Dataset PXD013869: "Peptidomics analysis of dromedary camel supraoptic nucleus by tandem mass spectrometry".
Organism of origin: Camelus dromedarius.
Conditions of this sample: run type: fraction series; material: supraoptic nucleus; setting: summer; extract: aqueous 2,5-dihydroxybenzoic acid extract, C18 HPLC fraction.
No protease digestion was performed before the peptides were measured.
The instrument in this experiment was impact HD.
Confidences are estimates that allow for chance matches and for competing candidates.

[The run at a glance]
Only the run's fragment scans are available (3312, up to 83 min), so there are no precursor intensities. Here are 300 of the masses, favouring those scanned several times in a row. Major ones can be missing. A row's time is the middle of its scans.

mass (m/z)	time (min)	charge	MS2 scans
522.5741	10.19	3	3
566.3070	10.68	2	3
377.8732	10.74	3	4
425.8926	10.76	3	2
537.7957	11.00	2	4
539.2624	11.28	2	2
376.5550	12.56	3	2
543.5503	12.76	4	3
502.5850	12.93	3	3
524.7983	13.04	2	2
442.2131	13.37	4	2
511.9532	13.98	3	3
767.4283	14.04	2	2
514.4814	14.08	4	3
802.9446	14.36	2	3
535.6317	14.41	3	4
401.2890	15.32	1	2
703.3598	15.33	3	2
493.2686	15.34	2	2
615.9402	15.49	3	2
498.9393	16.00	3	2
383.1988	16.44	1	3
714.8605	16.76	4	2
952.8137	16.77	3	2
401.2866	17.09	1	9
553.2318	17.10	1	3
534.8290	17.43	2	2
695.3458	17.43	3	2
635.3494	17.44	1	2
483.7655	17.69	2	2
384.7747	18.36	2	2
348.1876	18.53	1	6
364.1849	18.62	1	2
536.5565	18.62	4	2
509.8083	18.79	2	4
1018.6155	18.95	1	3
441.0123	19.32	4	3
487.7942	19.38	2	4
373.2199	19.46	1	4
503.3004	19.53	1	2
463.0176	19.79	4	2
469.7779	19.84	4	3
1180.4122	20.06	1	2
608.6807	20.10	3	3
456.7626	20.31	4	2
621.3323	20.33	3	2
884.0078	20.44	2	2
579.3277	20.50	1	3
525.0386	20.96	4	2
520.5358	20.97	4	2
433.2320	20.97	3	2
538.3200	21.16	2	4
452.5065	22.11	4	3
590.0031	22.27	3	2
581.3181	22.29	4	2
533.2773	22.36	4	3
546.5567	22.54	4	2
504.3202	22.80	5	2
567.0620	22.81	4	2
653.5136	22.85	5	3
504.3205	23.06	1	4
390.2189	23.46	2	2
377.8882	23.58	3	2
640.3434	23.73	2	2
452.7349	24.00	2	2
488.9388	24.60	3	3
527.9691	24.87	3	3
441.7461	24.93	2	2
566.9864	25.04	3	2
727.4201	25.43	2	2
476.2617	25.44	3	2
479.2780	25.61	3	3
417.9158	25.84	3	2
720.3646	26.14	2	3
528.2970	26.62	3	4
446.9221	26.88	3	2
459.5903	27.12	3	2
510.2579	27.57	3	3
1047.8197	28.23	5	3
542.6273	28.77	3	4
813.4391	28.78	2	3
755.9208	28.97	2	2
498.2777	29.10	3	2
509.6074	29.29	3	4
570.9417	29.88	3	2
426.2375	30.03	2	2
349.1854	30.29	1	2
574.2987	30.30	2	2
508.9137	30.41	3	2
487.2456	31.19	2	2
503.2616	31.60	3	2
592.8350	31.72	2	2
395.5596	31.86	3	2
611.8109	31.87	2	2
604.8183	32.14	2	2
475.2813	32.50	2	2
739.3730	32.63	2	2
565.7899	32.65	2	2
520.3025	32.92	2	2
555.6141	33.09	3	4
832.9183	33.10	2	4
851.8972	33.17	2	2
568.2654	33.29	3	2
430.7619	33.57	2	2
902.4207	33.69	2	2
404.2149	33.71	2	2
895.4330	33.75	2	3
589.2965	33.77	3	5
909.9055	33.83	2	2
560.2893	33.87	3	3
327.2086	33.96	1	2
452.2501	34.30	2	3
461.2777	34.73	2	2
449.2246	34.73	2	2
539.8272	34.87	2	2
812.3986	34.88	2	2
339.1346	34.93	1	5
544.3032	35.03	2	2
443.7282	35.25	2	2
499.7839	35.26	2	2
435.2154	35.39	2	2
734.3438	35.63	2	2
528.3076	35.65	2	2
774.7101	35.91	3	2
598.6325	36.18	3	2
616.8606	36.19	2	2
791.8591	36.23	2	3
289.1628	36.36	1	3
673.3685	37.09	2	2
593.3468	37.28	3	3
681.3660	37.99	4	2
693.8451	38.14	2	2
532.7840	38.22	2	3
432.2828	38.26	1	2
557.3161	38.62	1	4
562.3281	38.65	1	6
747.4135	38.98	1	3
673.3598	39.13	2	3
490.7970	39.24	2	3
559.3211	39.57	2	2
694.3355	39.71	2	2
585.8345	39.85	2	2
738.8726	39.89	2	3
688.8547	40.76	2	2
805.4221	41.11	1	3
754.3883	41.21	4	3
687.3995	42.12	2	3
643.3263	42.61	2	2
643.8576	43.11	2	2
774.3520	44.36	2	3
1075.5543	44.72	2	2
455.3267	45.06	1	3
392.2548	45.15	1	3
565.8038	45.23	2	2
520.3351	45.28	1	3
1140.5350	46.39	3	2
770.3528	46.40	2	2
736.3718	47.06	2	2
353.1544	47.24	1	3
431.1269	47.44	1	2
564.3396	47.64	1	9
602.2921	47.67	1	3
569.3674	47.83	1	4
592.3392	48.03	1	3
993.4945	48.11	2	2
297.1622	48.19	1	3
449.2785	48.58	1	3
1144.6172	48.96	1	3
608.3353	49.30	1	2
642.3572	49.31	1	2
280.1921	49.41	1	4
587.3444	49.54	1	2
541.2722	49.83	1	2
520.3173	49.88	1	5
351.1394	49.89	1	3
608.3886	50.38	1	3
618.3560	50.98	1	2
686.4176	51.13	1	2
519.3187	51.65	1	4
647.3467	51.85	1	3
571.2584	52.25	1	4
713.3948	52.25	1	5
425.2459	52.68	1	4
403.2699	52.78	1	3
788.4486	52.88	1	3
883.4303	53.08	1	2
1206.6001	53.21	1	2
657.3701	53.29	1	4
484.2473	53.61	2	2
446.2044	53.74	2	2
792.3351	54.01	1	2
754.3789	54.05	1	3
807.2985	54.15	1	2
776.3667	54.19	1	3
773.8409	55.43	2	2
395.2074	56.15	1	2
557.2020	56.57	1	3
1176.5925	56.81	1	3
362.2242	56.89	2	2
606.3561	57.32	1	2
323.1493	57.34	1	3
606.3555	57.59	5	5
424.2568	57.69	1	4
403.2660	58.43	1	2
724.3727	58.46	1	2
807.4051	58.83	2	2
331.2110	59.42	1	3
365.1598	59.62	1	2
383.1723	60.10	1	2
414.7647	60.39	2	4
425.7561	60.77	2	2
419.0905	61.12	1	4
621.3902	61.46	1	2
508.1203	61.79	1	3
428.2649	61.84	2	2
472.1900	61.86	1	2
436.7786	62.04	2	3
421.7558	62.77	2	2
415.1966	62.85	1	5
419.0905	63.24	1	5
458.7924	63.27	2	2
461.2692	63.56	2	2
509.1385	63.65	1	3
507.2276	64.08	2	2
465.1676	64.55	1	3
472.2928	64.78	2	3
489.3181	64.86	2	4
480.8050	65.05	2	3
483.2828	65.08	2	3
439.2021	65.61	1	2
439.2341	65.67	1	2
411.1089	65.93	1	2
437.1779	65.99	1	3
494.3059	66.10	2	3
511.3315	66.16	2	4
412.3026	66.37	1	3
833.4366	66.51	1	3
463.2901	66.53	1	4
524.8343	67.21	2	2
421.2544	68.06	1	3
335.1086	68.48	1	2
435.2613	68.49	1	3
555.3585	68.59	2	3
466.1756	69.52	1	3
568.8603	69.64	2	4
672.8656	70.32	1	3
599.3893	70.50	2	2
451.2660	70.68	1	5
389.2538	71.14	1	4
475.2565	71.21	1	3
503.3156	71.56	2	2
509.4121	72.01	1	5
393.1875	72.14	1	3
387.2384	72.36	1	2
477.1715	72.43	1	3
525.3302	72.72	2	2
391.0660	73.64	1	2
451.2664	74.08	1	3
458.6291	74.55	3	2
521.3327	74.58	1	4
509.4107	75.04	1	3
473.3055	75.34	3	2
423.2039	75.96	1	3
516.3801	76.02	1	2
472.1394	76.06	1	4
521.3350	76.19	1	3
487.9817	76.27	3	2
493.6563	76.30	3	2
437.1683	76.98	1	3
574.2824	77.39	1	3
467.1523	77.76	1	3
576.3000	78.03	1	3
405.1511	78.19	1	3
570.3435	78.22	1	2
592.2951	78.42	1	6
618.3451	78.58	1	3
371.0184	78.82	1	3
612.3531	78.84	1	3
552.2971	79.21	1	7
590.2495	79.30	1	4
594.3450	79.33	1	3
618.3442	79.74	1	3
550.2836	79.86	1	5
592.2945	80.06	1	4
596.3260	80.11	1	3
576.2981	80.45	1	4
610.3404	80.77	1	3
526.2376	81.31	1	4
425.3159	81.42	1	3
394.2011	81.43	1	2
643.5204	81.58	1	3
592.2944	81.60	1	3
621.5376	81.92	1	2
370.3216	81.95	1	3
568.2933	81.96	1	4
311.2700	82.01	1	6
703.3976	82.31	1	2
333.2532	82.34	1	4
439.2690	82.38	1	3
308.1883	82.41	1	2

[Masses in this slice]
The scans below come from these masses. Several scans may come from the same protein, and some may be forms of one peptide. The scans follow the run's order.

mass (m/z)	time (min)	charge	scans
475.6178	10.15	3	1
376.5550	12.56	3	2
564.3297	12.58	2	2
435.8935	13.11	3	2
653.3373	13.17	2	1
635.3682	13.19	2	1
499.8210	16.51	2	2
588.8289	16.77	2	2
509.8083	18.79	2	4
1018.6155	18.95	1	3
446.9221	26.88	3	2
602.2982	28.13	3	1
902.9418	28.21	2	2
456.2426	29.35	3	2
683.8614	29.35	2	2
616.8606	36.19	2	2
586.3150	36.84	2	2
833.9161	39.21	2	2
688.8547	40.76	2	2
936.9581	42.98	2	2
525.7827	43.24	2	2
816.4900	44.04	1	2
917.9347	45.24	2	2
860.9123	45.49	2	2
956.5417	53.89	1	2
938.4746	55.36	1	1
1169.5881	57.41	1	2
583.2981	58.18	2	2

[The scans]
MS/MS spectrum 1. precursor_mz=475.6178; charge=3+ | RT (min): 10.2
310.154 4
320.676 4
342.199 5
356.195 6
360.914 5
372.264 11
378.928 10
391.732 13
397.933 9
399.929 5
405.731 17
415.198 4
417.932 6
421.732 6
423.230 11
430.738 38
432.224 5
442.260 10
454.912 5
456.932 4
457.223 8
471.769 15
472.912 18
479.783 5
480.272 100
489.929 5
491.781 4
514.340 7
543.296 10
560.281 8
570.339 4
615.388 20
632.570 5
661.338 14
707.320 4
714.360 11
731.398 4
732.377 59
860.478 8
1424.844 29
Assignment: REEKPAVTAAPKK
Reliability: almost certain, 99%
Runners-up: none
Fragment ions: [(320.676, "b_5++"), (356.195, "b_6++"), (372.264, "y_3"), (405.731, "b_7++"), (415.198, "b_3"), (491.781, "b_9++"), (514.340, "y_5"), (543.296, "b_4"), (570.339, "y_11++"), (615.388, "y_6"), (1424.844, "p")]

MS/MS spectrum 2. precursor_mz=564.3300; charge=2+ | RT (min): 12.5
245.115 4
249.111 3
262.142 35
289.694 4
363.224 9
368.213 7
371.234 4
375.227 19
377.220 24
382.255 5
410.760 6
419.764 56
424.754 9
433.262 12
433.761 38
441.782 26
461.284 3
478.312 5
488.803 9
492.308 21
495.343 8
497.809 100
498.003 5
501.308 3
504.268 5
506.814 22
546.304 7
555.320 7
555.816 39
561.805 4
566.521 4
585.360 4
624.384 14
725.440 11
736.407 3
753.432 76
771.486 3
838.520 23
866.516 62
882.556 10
Assignment: PRKIEEIKD
Reliability: almost certain, 99%
Runners-up: none
Fragment ions: [(245.115, "y_2-NH3"), (262.142, "y_2"), (368.213, "b_6-H2O++"), (371.234, "internal-KIE"), (375.227, "y_3"), (377.220, "b_6++"), (382.255, "b_3"), (424.754, "b_7-H2O++"), (433.761, "b_7++"), (478.312, "b_4-NH3"), (488.803, "b_8-H2O++"), (495.343, "b_4"), (497.809, "b_8++"), (504.268, "y_4"), (555.320, "p-H2O++"), (555.816, "p-NH3++"), (624.384, "b_5"), (725.440, "a_6"), (736.407, "b_6-NH3"), (753.432, "b_6"), (838.520, "a_7"), (866.516, "b_7")]

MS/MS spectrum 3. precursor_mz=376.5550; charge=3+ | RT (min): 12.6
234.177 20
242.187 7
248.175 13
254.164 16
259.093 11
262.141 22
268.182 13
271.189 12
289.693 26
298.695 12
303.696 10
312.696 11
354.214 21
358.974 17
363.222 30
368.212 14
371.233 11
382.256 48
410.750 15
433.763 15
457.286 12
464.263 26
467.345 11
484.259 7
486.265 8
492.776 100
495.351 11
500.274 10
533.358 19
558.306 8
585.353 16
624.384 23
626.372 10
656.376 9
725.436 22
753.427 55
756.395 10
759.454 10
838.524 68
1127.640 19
The same neutral mass as scan 2, at another charge and at about the same time. The peaks in common include that scan's b_3, b_4, b_5, b_6, b_7++ and y_2.
Assignment: PRKIEEIKD
Reliability: almost certain, 99%
Runners-up: none
Fragment ions: [(248.175, "b_4++"), (254.164, "b_2"), (262.141, "y_2"), (303.696, "b_5-H2O++"), (312.696, "b_5++"), (368.212, "b_6-H2O++"), (371.233, "internal-KIE"), (382.256, "b_3"), (433.763, "b_7++"), (467.345, "a_4"), (486.265, "y_4-H2O"), (495.351, "b_4"), (500.274, "internal-KIEE"), (624.384, "b_5"), (725.436, "a_6"), (753.427, "b_6"), (1127.640, "p")]

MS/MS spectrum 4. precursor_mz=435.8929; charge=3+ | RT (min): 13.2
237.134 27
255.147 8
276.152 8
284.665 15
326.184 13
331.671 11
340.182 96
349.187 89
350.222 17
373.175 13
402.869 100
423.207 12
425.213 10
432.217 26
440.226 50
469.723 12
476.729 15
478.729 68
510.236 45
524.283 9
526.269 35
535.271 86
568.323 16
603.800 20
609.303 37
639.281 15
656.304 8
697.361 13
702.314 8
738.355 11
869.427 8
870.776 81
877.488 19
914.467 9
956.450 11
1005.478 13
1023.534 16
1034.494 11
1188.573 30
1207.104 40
Assignment: VHLSGDEKNAVH
Reliability: almost certain, 99%
Runners-up: none
Fragment ions: [(237.134, "b_2"), (255.147, "y_2"), (276.152, "y_5-NH3++"), (284.665, "y_5++"), (326.184, "y_3"), (340.182, "y_6-H2O++"), (349.187, "y_6++"), (350.222, "b_3"), (373.175, "internal-DEK"), (402.869, "y_11+++"), (425.213, "b_8-NH3++"), (440.226, "y_4"), (469.723, "y_9-H2O++"), (478.729, "y_9++"), (526.269, "b_10++"), (535.271, "y_10++"), (568.323, "y_5"), (603.800, "y_11++"), (609.303, "b_6"), (697.361, "y_6"), (956.450, "y_9"), (1034.494, "b_10-NH3"), (1188.573, "y_11-H2O")]

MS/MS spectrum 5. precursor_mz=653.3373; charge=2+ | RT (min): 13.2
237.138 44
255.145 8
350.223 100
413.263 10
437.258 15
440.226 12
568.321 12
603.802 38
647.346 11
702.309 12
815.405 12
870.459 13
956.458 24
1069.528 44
Same neutral mass as scan 4, in a different charge state and at about the same time. Recurring here: scan 4's b_2, b_3, y_2, y_4, y_5, y_9 and y_11++.
Assignment: VHLSGDEKNAVH
Reliability: almost certain, 99%
Runners-up: none
Fragment ions: [(237.138, "b_2"), (255.145, "y_2"), (350.223, "b_3"), (437.258, "b_4"), (440.226, "y_4"), (568.321, "y_5"), (603.802, "y_11++"), (956.458, "y_9"), (1069.528, "y_10")]

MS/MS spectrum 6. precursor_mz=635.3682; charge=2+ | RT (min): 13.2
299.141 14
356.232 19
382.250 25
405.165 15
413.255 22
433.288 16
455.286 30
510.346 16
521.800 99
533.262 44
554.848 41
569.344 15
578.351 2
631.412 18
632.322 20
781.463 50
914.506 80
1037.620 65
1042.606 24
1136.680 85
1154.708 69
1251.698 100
Assignment: NLKGPKVKGDVD
Reliability: almost certain, 99%
Runners-up: none
Fragment ions: [(356.232, "b_3"), (382.250, "internal-GPKV"), (405.165, "y_4"), (413.255, "b_4"), (433.288, "b_8++"), (510.346, "internal-PKVKG"), (521.800, "y_10++"), (533.262, "y_5"), (569.344, "y_11-H2O++"), (578.351, "y_11++"), (632.322, "y_6"), (914.506, "y_9"), (1037.620, "b_10"), (1042.606, "y_10"), (1136.680, "b_11")]

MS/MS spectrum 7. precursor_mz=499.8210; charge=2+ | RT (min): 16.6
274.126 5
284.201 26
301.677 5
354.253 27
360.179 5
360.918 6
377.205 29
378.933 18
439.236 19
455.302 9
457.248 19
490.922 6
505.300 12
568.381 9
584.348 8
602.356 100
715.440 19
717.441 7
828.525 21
Assignment: AVLLPKKTE
Reliability: almost certain, 99%
Runners-up: none
Fragment ions: [(284.201, "b_3"), (301.677, "y_5++"), (354.253, "internal-PKK"), (360.179, "y_3-NH3"), (377.205, "y_3"), (455.302, "y_8-H2O++"), (505.300, "y_4"), (584.348, "y_5-H2O"), (602.356, "y_5"), (715.440, "y_6"), (828.525, "y_7")]

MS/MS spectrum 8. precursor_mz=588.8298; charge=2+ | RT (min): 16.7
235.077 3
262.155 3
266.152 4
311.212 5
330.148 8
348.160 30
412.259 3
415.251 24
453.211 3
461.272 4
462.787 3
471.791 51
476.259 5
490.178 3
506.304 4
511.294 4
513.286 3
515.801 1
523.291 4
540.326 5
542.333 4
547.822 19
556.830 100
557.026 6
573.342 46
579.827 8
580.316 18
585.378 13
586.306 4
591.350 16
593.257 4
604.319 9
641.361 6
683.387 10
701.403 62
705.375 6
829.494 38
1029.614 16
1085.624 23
Assignment: M(ox)SLKQTPLSR
Reliability: almost certain, 99%
Runners-up: none
Fragment ions: [(235.077, "b_2"), (262.155, "y_2"), (330.148, "b_3-H2O"), (348.160, "b_3"), (412.259, "b_4-CH4SO"), (415.251, "y_7++"), (462.787, "y_8-H2O++"), (471.791, "y_8++"), (476.259, "b_4"), (506.304, "y_9-H2O++"), (540.326, "b_5-CH4SO"), (556.830, "p-CH4SO++"), (573.342, "y_5"), (579.827, "p-H2O++"), (580.316, "p-NH3++"), (586.306, "b_5-H2O"), (604.319, "b_5"), (641.361, "b_6-CH4SO"), (683.387, "y_6-H2O"), (701.403, "y_6"), (705.375, "b_6"), (829.494, "y_7"), (1029.614, "y_9")]

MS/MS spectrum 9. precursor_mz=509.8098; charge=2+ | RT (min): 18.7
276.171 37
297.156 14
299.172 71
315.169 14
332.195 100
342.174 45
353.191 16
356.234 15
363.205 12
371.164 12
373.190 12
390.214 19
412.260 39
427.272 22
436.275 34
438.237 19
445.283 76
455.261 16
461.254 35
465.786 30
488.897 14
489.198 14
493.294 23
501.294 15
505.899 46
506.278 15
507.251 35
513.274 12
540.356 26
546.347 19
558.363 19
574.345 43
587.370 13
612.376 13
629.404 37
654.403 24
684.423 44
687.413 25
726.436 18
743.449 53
Assignment: FKNAIIKNA
Reliability: almost certain, 99%
Runners-up: none
Fragment ions: [(276.171, "b_2"), (299.172, "internal-NAI"), (315.169, "y_3-NH3"), (332.195, "y_3"), (356.234, "internal-IKN"), (373.190, "b_3-NH3"), (390.214, "b_3"), (412.260, "internal-NAII"), (427.272, "y_4-H2O"), (436.275, "y_8++"), (445.283, "y_4"), (461.254, "b_4"), (501.294, "p-NH3++"), (546.347, "a_5"), (558.363, "y_5"), (574.345, "b_5"), (612.376, "y_6-NH3"), (629.404, "y_6"), (687.413, "b_6"), (726.436, "y_7-NH3"), (743.449, "y_7")]

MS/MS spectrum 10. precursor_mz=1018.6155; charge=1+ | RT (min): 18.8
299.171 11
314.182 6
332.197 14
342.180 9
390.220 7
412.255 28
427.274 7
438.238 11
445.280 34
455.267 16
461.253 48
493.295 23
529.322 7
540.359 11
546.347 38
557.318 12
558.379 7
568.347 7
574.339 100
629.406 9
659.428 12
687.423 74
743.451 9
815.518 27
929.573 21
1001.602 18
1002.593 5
The same neutral mass as scan 9, at another charge and at about the same time. Shared peaks include that scan's b_3, b_4, b_5, b_6, y_3, y_4, y_6 and y_7.
Assignment: FKNAIIKNA
Reliability: almost certain, 99%
Runners-up: none
Fragment ions: [(299.171, "internal-NAI"), (314.182, "y_3-H2O"), (332.197, "y_3"), (390.220, "b_3"), (412.255, "internal-NAII"), (427.274, "y_4-H2O"), (445.280, "y_4"), (461.253, "b_4"), (546.347, "a_5"), (557.318, "b_5-NH3"), (558.379, "y_5"), (574.339, "b_5"), (629.406, "y_6"), (659.428, "a_6"), (687.423, "b_6"), (743.451, "y_7"), (815.518, "b_7"), (929.573, "b_8"), (1001.602, "p-NH3"), (1002.593, "p-NH3 M+1")]

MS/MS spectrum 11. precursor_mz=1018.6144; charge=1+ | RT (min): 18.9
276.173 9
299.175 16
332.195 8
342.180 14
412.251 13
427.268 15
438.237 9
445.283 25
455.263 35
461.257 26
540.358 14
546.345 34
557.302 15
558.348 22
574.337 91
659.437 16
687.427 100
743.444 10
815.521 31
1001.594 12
The same precursor as scan 10 and at about the same time. Recurring here: that scan's b_4, b_5, b_6, b_7, y_3, y_4 and y_7.
Assignment: FKNAIIKNA
Reliability: almost certain, 99%
Runners-up: none
Fragment ions: [(276.173, "b_2"), (299.175, "internal-NAI"), (332.195, "y_3"), (427.268, "y_4-H2O"), (445.283, "y_4"), (461.257, "b_4"), (546.345, "a_5"), (557.302, "b_5-NH3"), (574.337, "b_5"), (659.437, "a_6"), (687.427, "b_6"), (743.444, "y_7"), (815.521, "b_7"), (1001.594, "p-NH3")]

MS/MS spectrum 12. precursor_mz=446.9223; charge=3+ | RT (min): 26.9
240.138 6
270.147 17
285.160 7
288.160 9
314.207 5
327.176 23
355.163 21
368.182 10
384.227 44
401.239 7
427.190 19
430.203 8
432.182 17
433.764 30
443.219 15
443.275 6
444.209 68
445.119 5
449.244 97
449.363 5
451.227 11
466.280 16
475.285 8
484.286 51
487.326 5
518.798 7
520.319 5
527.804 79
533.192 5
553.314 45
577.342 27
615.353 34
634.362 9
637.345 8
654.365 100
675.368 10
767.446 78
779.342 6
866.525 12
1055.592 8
Assignment: ANVSTVLTSKYR
Reliability: almost certain, 99%
Runners-up: none
Fragment ions: [(270.147, "internal-VST-H2O"), (285.160, "b_3"), (288.160, "internal-VST"), (314.207, "internal-TVL"), (355.163, "b_4-NH3"), (384.227, "y_6++"), (401.239, "internal-STVL"), (433.764, "y_7++"), (466.280, "y_3"), (475.285, "y_8-H2O++"), (484.286, "y_8++"), (518.798, "y_9-H2O++"), (527.804, "y_9++"), (553.314, "y_4"), (577.342, "y_10++"), (634.362, "y_11++"), (637.345, "y_5-NH3"), (654.365, "y_5"), (767.446, "y_6"), (866.525, "y_7")]

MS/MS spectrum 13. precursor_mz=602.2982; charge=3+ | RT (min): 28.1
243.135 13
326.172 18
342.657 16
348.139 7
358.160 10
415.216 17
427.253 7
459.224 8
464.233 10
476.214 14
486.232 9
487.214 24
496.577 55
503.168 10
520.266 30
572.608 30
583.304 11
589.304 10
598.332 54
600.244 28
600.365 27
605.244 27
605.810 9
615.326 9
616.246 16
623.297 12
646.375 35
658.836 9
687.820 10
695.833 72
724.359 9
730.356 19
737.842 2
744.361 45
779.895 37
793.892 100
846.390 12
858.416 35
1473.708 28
Assignment: IEDEEKLKEM(ox)EPVEA
Reliability: almost certain, 99%
Runners-up: none
Fragment ions: [(243.135, "b_2"), (326.172, "internal-EPV"), (358.160, "b_3"), (415.216, "y_4"), (487.214, "b_4"), (503.168, "internal-EDEE"), (616.246, "b_5"), (695.833, "b_11++"), (724.359, "y_12++"), (744.361, "b_6"), (793.892, "b_13++"), (846.390, "y_14++"), (858.416, "b_14++")]

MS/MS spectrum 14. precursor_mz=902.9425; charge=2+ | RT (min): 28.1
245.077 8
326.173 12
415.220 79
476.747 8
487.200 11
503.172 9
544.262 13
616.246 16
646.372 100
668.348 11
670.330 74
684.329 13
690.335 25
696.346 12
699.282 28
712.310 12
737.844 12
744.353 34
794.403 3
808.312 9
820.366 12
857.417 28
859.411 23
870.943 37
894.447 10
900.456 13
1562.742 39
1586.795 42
Same neutral mass as scan 13, at another charge and at about the same time. Recurring here: scan 13's b_5, b_6 and y_4.
Assignment: IEDEEKLKEM(ox)EPVEA
Reliability: almost certain, 99%
Runners-up: none
Fragment ions: [(245.077, "internal-ED"), (326.173, "internal-EPV"), (415.220, "y_4"), (487.200, "b_4"), (544.262, "y_5"), (616.246, "b_5"), (744.353, "b_6"), (820.366, "y_7"), (857.417, "b_7"), (870.943, "p-CH4SO++"), (894.447, "p-NH3++"), (1562.742, "y_13"), (1586.795, "b_13")]

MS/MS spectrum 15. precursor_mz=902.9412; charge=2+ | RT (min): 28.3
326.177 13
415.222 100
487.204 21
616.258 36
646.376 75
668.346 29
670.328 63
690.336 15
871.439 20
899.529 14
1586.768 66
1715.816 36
The same precursor as scan 14 and at about the same time. The peaks in common include scan 14's b_4, b_5, b_13 and y_4.
Assignment: IEDEEKLKEM(ox)EPVEA
Reliability: highly likely, 90%
Runners-up: none
Fragment ions: [(326.177, "internal-EPV"), (415.222, "y_4"), (487.204, "b_4"), (616.258, "b_5"), (1586.768, "b_13"), (1715.816, "b_14")]

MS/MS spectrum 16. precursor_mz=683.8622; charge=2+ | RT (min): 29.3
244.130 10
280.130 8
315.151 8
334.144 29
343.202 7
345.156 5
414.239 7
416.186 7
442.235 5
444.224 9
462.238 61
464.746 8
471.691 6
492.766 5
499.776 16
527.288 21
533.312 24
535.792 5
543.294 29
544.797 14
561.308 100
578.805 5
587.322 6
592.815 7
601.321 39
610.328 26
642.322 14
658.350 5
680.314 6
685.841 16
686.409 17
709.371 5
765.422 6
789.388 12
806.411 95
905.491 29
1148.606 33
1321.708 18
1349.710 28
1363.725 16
Assignment: FADKVPKTAENF
Reliability: almost certain, 99%
Runners-up: none
Fragment ions: [(244.130, "internal-DK"), (280.130, "y_2"), (334.144, "b_3"), (343.202, "internal-DKV"), (414.239, "internal-ADKV"), (416.186, "internal-TAEN"), (444.224, "b_4-H2O"), (462.238, "b_4"), (527.288, "internal-PKTAE"), (533.312, "a_5"), (535.792, "b_10-NH3++"), (543.294, "b_5-H2O"), (561.308, "b_5"), (592.815, "b_11-NH3++"), (601.321, "b_11++"), (610.328, "y_11++"), (658.350, "b_6"), (709.371, "y_6"), (789.388, "y_7-NH3"), (806.411, "y_7"), (905.491, "y_8"), (1148.606, "y_10")]

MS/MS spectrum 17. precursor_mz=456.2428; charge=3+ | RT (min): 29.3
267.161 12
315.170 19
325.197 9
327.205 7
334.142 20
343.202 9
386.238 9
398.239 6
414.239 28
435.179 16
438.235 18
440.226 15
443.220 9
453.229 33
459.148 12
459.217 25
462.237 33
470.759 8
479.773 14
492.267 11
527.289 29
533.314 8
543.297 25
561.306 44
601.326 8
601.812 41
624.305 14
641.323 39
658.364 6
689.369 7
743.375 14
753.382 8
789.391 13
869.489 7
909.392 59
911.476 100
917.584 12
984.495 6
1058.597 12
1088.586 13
The same neutral mass as scan 16, at another charge and at about the same time. The peaks in common include scan 16's b_3, b_4, b_5 and b_6.
Assignment: FADKVPKTAENF
Reliability: almost certain, 99%
Runners-up: none
Fragment ions: [(315.170, "internal-ADK"), (327.205, "internal-PKT"), (334.142, "b_3"), (343.202, "internal-DKV"), (398.239, "internal-PKTA"), (414.239, "internal-ADKV"), (462.237, "b_4"), (479.773, "b_9++"), (527.289, "internal-PKTAE"), (533.314, "a_5"), (543.297, "b_5-H2O"), (561.306, "b_5"), (601.812, "y_11-NH3++"), (641.323, "internal-PKTAEN"), (658.364, "b_6"), (789.391, "y_7-NH3"), (869.489, "b_8-H2O")]

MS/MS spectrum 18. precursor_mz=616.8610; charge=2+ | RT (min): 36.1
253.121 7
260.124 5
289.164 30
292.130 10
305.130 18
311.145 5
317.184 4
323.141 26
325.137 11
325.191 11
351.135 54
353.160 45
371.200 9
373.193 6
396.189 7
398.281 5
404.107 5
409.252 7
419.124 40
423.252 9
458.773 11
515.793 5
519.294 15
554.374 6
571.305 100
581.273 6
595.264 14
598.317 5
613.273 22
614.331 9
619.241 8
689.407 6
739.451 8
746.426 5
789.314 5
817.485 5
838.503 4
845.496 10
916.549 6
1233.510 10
Assignment: YQKVVAGVANAL
Reliability: almost certain, 99%
Runners-up: none
Fragment ions: [(292.130, "b_2"), (317.184, "y_3"), (371.200, "y_4-NH3"), (423.252, "b_8++"), (458.773, "b_9++"), (515.793, "b_10++"), (519.294, "b_4"), (598.317, "y_7-NH3"), (689.407, "b_6"), (746.426, "b_7"), (845.496, "b_8"), (916.549, "b_9")]

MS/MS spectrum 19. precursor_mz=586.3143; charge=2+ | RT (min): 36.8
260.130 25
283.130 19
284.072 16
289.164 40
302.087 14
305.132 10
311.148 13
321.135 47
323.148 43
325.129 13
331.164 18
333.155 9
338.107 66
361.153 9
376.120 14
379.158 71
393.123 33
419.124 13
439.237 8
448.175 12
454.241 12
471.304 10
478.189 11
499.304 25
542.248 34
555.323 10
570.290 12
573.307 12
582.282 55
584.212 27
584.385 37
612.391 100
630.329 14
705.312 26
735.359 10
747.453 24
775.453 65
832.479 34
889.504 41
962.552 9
Assignment: ARLSAIYGGTY
Reliability: almost certain, 99%
Runners-up: none
Fragment ions: [(283.130, "y_2"), (471.304, "a_5"), (499.304, "b_5"), (612.391, "b_6"), (747.453, "a_7"), (775.453, "b_7"), (832.479, "b_8"), (889.504, "b_9")]

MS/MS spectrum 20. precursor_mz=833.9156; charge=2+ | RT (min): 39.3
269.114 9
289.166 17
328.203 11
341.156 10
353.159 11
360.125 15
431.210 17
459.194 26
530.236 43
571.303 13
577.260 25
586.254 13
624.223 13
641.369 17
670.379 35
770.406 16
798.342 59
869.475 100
Assignment: AQKLAEEVPM(ox)DVASY
Reliability: highly likely, 90%
Runners-up: none
Fragment ions: [(269.114, "y_2"), (328.203, "b_3"), (360.125, "internal-PM(ox)D"), (459.194, "internal-VPM(ox)D"), (530.236, "internal-PM(ox)DVA"), (641.369, "b_6"), (770.406, "b_7"), (798.342, "y_7"), (869.475, "b_8")]

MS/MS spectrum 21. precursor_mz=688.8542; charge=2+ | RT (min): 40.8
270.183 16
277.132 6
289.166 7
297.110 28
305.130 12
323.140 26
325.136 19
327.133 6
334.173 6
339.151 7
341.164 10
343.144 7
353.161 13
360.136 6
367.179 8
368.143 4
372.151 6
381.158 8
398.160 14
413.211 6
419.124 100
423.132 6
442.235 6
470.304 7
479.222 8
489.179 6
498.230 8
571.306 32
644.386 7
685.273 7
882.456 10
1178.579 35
Assignment: VVAAFRTYATDY
Reliability: highly likely, 90%
Runners-up: none
Fragment ions: [(270.183, "b_3"), (297.110, "y_2"), (398.160, "y_3"), (644.386, "b_6"), (1178.579, "y_10")]

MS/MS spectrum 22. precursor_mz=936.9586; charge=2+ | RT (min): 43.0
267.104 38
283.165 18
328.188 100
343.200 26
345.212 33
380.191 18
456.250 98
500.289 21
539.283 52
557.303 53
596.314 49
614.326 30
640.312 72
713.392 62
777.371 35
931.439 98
Assignment: DVIQTGVDNPGHPYIM(ox)T
Reliability: almost certain, 99%
Runners-up: none
Fragment ions: [(267.104, "y_2"), (328.188, "b_3"), (343.200, "internal-IQT"), (380.191, "y_3"), (456.250, "b_4"), (539.283, "b_5-H2O"), (557.303, "b_5"), (596.314, "b_6-H2O"), (614.326, "b_6"), (640.312, "y_5"), (713.392, "b_7"), (777.371, "y_6"), (931.439, "y_8")]

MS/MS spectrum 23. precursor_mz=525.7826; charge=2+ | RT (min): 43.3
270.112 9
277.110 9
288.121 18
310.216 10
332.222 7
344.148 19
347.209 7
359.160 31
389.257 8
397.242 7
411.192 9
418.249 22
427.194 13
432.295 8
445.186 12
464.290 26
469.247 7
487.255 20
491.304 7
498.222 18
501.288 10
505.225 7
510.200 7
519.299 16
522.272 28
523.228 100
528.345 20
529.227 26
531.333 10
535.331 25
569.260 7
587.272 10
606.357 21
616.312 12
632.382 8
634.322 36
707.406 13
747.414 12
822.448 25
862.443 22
Assignment: DIDTAAKFIG
Reliability: almost certain, 99%
Runners-up: none
Fragment ions: [(270.112, "internal-DTA-H2O"), (288.121, "internal-DTA"), (344.148, "b_3"), (347.209, "internal-AKF"), (359.160, "internal-DTAA"), (389.257, "internal-KFI"), (418.249, "internal-AAKF"), (427.194, "b_4-H2O"), (445.186, "b_4"), (464.290, "y_4"), (498.222, "b_5-H2O"), (535.331, "y_5"), (569.260, "b_6-H2O"), (587.272, "b_6"), (606.357, "y_6"), (707.406, "y_7"), (822.448, "y_8"), (862.443, "b_8")]

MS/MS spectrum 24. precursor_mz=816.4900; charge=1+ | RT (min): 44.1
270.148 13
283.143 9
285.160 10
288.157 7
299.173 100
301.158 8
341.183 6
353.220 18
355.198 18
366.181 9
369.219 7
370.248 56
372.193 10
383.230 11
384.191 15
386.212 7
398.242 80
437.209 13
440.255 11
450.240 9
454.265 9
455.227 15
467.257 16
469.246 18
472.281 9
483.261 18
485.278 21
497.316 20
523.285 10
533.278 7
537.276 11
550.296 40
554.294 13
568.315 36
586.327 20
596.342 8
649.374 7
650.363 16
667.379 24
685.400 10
Assignment: LANVSTVL
Reliability: almost certain, 98%
Runners-up: none
Fragment ions: [(270.148, "internal-VST-H2O"), (283.143, "internal-NVS-H2O"), (285.160, "internal-ANV"), (288.157, "internal-VST"), (299.173, "b_3"), (301.158, "internal-NVS"), (370.248, "a_4"), (372.193, "internal-ANVS"), (398.242, "b_4"), (467.257, "b_5-H2O"), (485.278, "b_5"), (568.315, "b_6-H2O"), (586.327, "b_6"), (667.379, "b_7-H2O"), (685.400, "b_7")]

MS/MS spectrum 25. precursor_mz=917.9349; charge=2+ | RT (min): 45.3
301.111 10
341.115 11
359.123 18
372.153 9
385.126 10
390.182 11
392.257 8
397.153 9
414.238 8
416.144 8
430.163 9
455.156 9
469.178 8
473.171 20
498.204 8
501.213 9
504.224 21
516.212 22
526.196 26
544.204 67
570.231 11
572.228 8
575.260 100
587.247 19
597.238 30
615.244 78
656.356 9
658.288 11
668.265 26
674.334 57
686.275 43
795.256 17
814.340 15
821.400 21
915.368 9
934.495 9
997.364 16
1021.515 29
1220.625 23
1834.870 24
Assignment: GGEDGGAAAQSLFVANHAY
Reliability: almost certain, 99%
Runners-up: none
Fragment ions: [(341.115, "b_4-H2O"), (359.123, "b_4"), (390.182, "y_3"), (416.144, "b_5"), (455.156, "b_6-H2O"), (473.171, "b_6"), (504.224, "y_4"), (516.212, "a_7"), (526.196, "b_7-H2O"), (544.204, "b_7"), (575.260, "y_5"), (587.247, "a_8"), (597.238, "b_8-H2O"), (615.244, "b_8"), (658.288, "a_9"), (668.265, "b_9-H2O"), (674.334, "y_6"), (686.275, "b_9"), (814.340, "b_10"), (821.400, "y_7"), (934.495, "y_8"), (1021.515, "y_9"), (1220.625, "y_11"), (1834.870, "p")]

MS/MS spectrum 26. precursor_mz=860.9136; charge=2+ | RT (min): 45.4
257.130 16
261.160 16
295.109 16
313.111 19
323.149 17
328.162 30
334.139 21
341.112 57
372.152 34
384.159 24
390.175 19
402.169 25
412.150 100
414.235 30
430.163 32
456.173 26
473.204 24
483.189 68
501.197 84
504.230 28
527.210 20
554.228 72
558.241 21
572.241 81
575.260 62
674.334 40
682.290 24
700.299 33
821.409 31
Relative to scan 25, this peptide measures about 114.04 Da lighter. Recurring here: that scan's y_3, y_4, y_5, y_6 and y_7. Moved by the same mass: scan 25's b_7 to 430.163 (b_5 here), b_8 to 501.197 (b_6 here), b_9 to 572.241 (b_7 here), b_10 to 700.299 (b_8 here).
Assignment: EDGGAAAQSLFVANHAY
Reliability: almost certain, 99%
Runners-up: none
Fragment ions: [(257.130, "internal-GGAA"), (261.160, "internal-LF"), (323.149, "internal-ANH"), (341.112, "b_4-H2O"), (390.175, "y_3"), (402.169, "a_5"), (412.150, "b_5-H2O"), (430.163, "b_5"), (473.204, "a_6"), (483.189, "b_6-H2O"), (501.197, "b_6"), (504.230, "y_4"), (554.228, "b_7-H2O"), (558.241, "y_5-NH3"), (572.241, "b_7"), (575.260, "y_5"), (674.334, "y_6"), (682.290, "b_8-H2O"), (700.299, "b_8"), (821.409, "y_7")]

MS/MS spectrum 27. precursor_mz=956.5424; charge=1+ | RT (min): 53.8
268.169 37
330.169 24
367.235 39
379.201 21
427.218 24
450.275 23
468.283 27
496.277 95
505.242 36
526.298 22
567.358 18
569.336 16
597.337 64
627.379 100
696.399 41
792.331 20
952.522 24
Assignment: SLEPVAVEL
Reliability: almost certain, 99%
Runners-up: none
Fragment ions: [(268.169, "internal-PVA"), (330.169, "b_3"), (367.235, "internal-PVAV"), (427.218, "b_4"), (496.277, "internal-PVAVE"), (526.298, "b_5"), (569.336, "a_6"), (597.337, "b_6"), (627.379, "y_6"), (696.399, "b_7")]

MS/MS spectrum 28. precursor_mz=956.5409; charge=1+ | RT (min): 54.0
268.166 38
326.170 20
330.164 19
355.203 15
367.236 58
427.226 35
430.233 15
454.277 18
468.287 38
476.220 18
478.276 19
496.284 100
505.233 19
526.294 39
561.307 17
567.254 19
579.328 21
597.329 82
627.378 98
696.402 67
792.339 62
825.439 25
Same precursor as scan 27 and at about the same time. Shared peaks include scan 27's b_3, b_4, b_5, b_6, b_7 and y_6.
Assignment: SLEPVAVEL
Reliability: almost certain, 99%
Runners-up: none
Fragment ions: [(268.166, "internal-PVA"), (326.170, "internal-EPV"), (330.164, "b_3"), (367.236, "internal-PVAV"), (427.226, "b_4"), (496.284, "internal-PVAVE"), (526.294, "b_5"), (579.328, "b_6-H2O"), (597.329, "b_6"), (627.378, "y_6"), (696.402, "b_7"), (825.439, "b_8")]

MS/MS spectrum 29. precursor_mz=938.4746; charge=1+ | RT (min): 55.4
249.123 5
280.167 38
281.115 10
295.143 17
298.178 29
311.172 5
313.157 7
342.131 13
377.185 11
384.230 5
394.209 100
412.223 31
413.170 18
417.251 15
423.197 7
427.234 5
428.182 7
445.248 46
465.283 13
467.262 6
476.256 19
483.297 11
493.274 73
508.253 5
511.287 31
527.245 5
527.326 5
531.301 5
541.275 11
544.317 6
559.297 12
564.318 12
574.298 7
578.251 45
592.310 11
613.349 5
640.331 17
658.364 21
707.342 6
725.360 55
Assignment: VNPTVFFD
Reliability: almost certain, 99%
Runners-up: none
Fragment ions: [(280.167, "internal-PTV-H2O"), (281.115, "y_2"), (295.143, "internal-FF"), (298.178, "internal-PTV"), (311.172, "b_3"), (313.157, "internal-NPT"), (384.230, "a_4"), (394.209, "b_4-H2O"), (412.223, "b_4"), (428.182, "y_3"), (445.248, "internal-PTVF"), (483.297, "a_5"), (493.274, "b_5-H2O"), (511.287, "b_5"), (527.245, "y_4"), (592.310, "internal-PTVFF"), (640.331, "b_6-H2O"), (658.364, "b_6"), (707.342, "y_6-H2O"), (725.360, "y_6")]

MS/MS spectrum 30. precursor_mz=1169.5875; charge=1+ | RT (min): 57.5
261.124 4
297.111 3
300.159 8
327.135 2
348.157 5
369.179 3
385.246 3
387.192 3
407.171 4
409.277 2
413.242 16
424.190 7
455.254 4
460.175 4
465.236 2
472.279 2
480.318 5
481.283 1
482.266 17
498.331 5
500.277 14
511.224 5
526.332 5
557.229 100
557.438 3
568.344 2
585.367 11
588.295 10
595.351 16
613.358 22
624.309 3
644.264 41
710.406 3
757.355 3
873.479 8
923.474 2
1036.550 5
Assignment: LGELLSPYYD
Reliability: almost certain, 98%
Runners-up: none
Fragment ions: [(261.124, "internal-PY"), (297.111, "y_2"), (300.159, "b_3"), (327.135, "internal-YY"), (348.157, "internal-SPY"), (385.246, "a_4"), (413.242, "b_4"), (424.190, "internal-PYY"), (460.175, "y_3"), (498.331, "a_5"), (511.224, "internal-SPYY"), (526.332, "b_5"), (557.229, "y_4"), (585.367, "a_6"), (595.351, "b_6-H2O"), (613.358, "b_6"), (644.264, "y_5"), (710.406, "b_7"), (757.355, "y_6"), (873.479, "b_8"), (1036.550, "b_9")]

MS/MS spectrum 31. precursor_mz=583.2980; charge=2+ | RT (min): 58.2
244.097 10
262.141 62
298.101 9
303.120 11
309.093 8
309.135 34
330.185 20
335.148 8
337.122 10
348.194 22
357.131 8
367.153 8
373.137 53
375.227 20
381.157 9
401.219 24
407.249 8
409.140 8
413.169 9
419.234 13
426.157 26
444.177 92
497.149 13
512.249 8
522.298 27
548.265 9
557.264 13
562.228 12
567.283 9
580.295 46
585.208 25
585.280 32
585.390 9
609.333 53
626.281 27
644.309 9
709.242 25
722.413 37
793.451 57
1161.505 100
Assignment: (ac)-SDQALSFLKD
Reliability: almost certain, 98%
Runners-up: none
Fragment ions: [(244.097, "internal-DQ"), (262.141, "y_2"), (330.185, "internal-LSF-H2O"), (348.194, "internal-LSF"), (373.137, "b_3"), (375.227, "y_3"), (419.234, "internal-ALSF"), (426.157, "b_4-H2O"), (444.177, "b_4"), (522.298, "y_4"), (557.264, "b_5"), (609.333, "y_5"), (626.281, "b_6-H2O"), (644.309, "b_6"), (722.413, "y_6"), (793.451, "y_7")]

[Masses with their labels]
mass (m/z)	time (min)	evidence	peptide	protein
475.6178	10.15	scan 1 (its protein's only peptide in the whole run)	REEKPAVTAAPKK	Alpha-crystallin B chain (A0A5N4C7R6) (rests on one peptide)
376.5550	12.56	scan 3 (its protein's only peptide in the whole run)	PRKIEEIKD	Large ribosomal subunit protein eL38 (A0A5N4D1D9) (rests on one peptide)
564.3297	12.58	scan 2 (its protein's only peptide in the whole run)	PRKIEEIKD	Large ribosomal subunit protein eL38 (A0A5N4D1D9) (rests on one peptide)
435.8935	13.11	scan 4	VHLSGDEKNAVH	HBB (or a close relative)
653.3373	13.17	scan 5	VHLSGDEKNAVH	HBB (or a close relative)
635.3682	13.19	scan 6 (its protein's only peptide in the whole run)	NLKGPKVKGDVD	Neuroblast differentiation-associated protein AHNAK (A0A5N4DPA9) (rests on one peptide)
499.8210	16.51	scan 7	AVLLPKKTE	Histone H4 (A0A5N4CQI7)
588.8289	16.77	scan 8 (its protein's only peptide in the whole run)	M(ox)SLKQTPLSR	Clathrin light chain (A0A5N4CLT8) (rests on one peptide)
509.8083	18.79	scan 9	FKNAIIKNA	POMC
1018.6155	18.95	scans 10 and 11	FKNAIIKNA	POMC
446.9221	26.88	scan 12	ANVSTVLTSKYR	HBA (or a close relative)
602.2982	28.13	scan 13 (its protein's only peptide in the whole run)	IEDEEKLKEM(ox)EPVEA	Microtubule-associated protein 1B (A0A5N4EDJ0) (rests on one peptide)
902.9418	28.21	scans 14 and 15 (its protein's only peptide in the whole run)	IEDEEKLKEM(ox)EPVEA	Microtubule-associated protein 1B (A0A5N4EDJ0) (rests on one peptide)
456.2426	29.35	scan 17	FADKVPKTAENF	Peptidyl-prolyl cis-trans isomerase (A0A5N4DYG4)
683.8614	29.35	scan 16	FADKVPKTAENF	Peptidyl-prolyl cis-trans isomerase (A0A5N4DYG4)
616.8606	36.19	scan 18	YQKVVAGVANAL	HBB (or a close relative)
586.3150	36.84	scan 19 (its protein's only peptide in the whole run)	ARLSAIYGGTY	Rab GDP dissociation inhibitor (A0A5N4C2A3) (rests on one peptide)
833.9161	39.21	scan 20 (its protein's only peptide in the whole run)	AQKLAEEVPM(ox)DVASY	Putative G-protein coupled receptor 158 (A0A5N4C4N7) (rests on one peptide)
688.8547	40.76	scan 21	VVAAFRTYATDY	Amino acid transporter (A0A5N4D7L9)
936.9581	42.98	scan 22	DVIQTGVDNPGHPYIM(ox)T	Creatine kinase B-type (A0A5N4E2R9)
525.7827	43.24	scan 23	DIDTAAKFIG	ATP synthase lipid-binding protein (A0A5N4DEJ5)
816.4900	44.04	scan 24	LANVSTVL	HBA (or a close relative)
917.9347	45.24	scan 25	GGEDGGAAAQSLFVANHAY	Fructose-bisphosphate aldolase (A0A5N4D5Z5)
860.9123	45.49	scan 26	EDGGAAAQSLFVANHAY	Fructose-bisphosphate aldolase (A0A5N4D5Z5)
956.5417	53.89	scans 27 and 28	SLEPVAVEL	Phosphoglycerate kinase (A0A5N4C286)
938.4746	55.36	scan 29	VNPTVFFD	Peptidyl-prolyl cis-trans isomerase (A0A5N4DYG4)
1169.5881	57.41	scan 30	LGELLSPYYD	Secretogranin-1 (A0A5N4CV86)
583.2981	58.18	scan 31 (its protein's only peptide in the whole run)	(ac)-SDQALSFLKD	ADP/ATP translocase (A0A5N4CFE3) (rests on one peptide)

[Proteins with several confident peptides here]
- Scans 4, 5 and 18: 2 peptides of Hemoglobin subunit beta (HBB, P68231). These scans cover residues 2-13 and 131-142 of its 147 residues.
- Scans 12 and 24: 2 peptides of Hemoglobin subunit alpha (HBA, P63106). These scans cover residues 129-141 of its 141 residues.
- Scans 16, 17 and 29: 2 peptides of Peptidyl-prolyl cis-trans isomerase (Cadr_000007702, A0A5N4DYG4). These scans cover residues 30-37 and 53-64 of its 192 residues.
- Scans 25 and 26: 2 peptides of Fructose-bisphosphate aldolase (Cadr_000019375, A0A5N4D5Z5). These scans cover residues 362-380 of its 380 residues.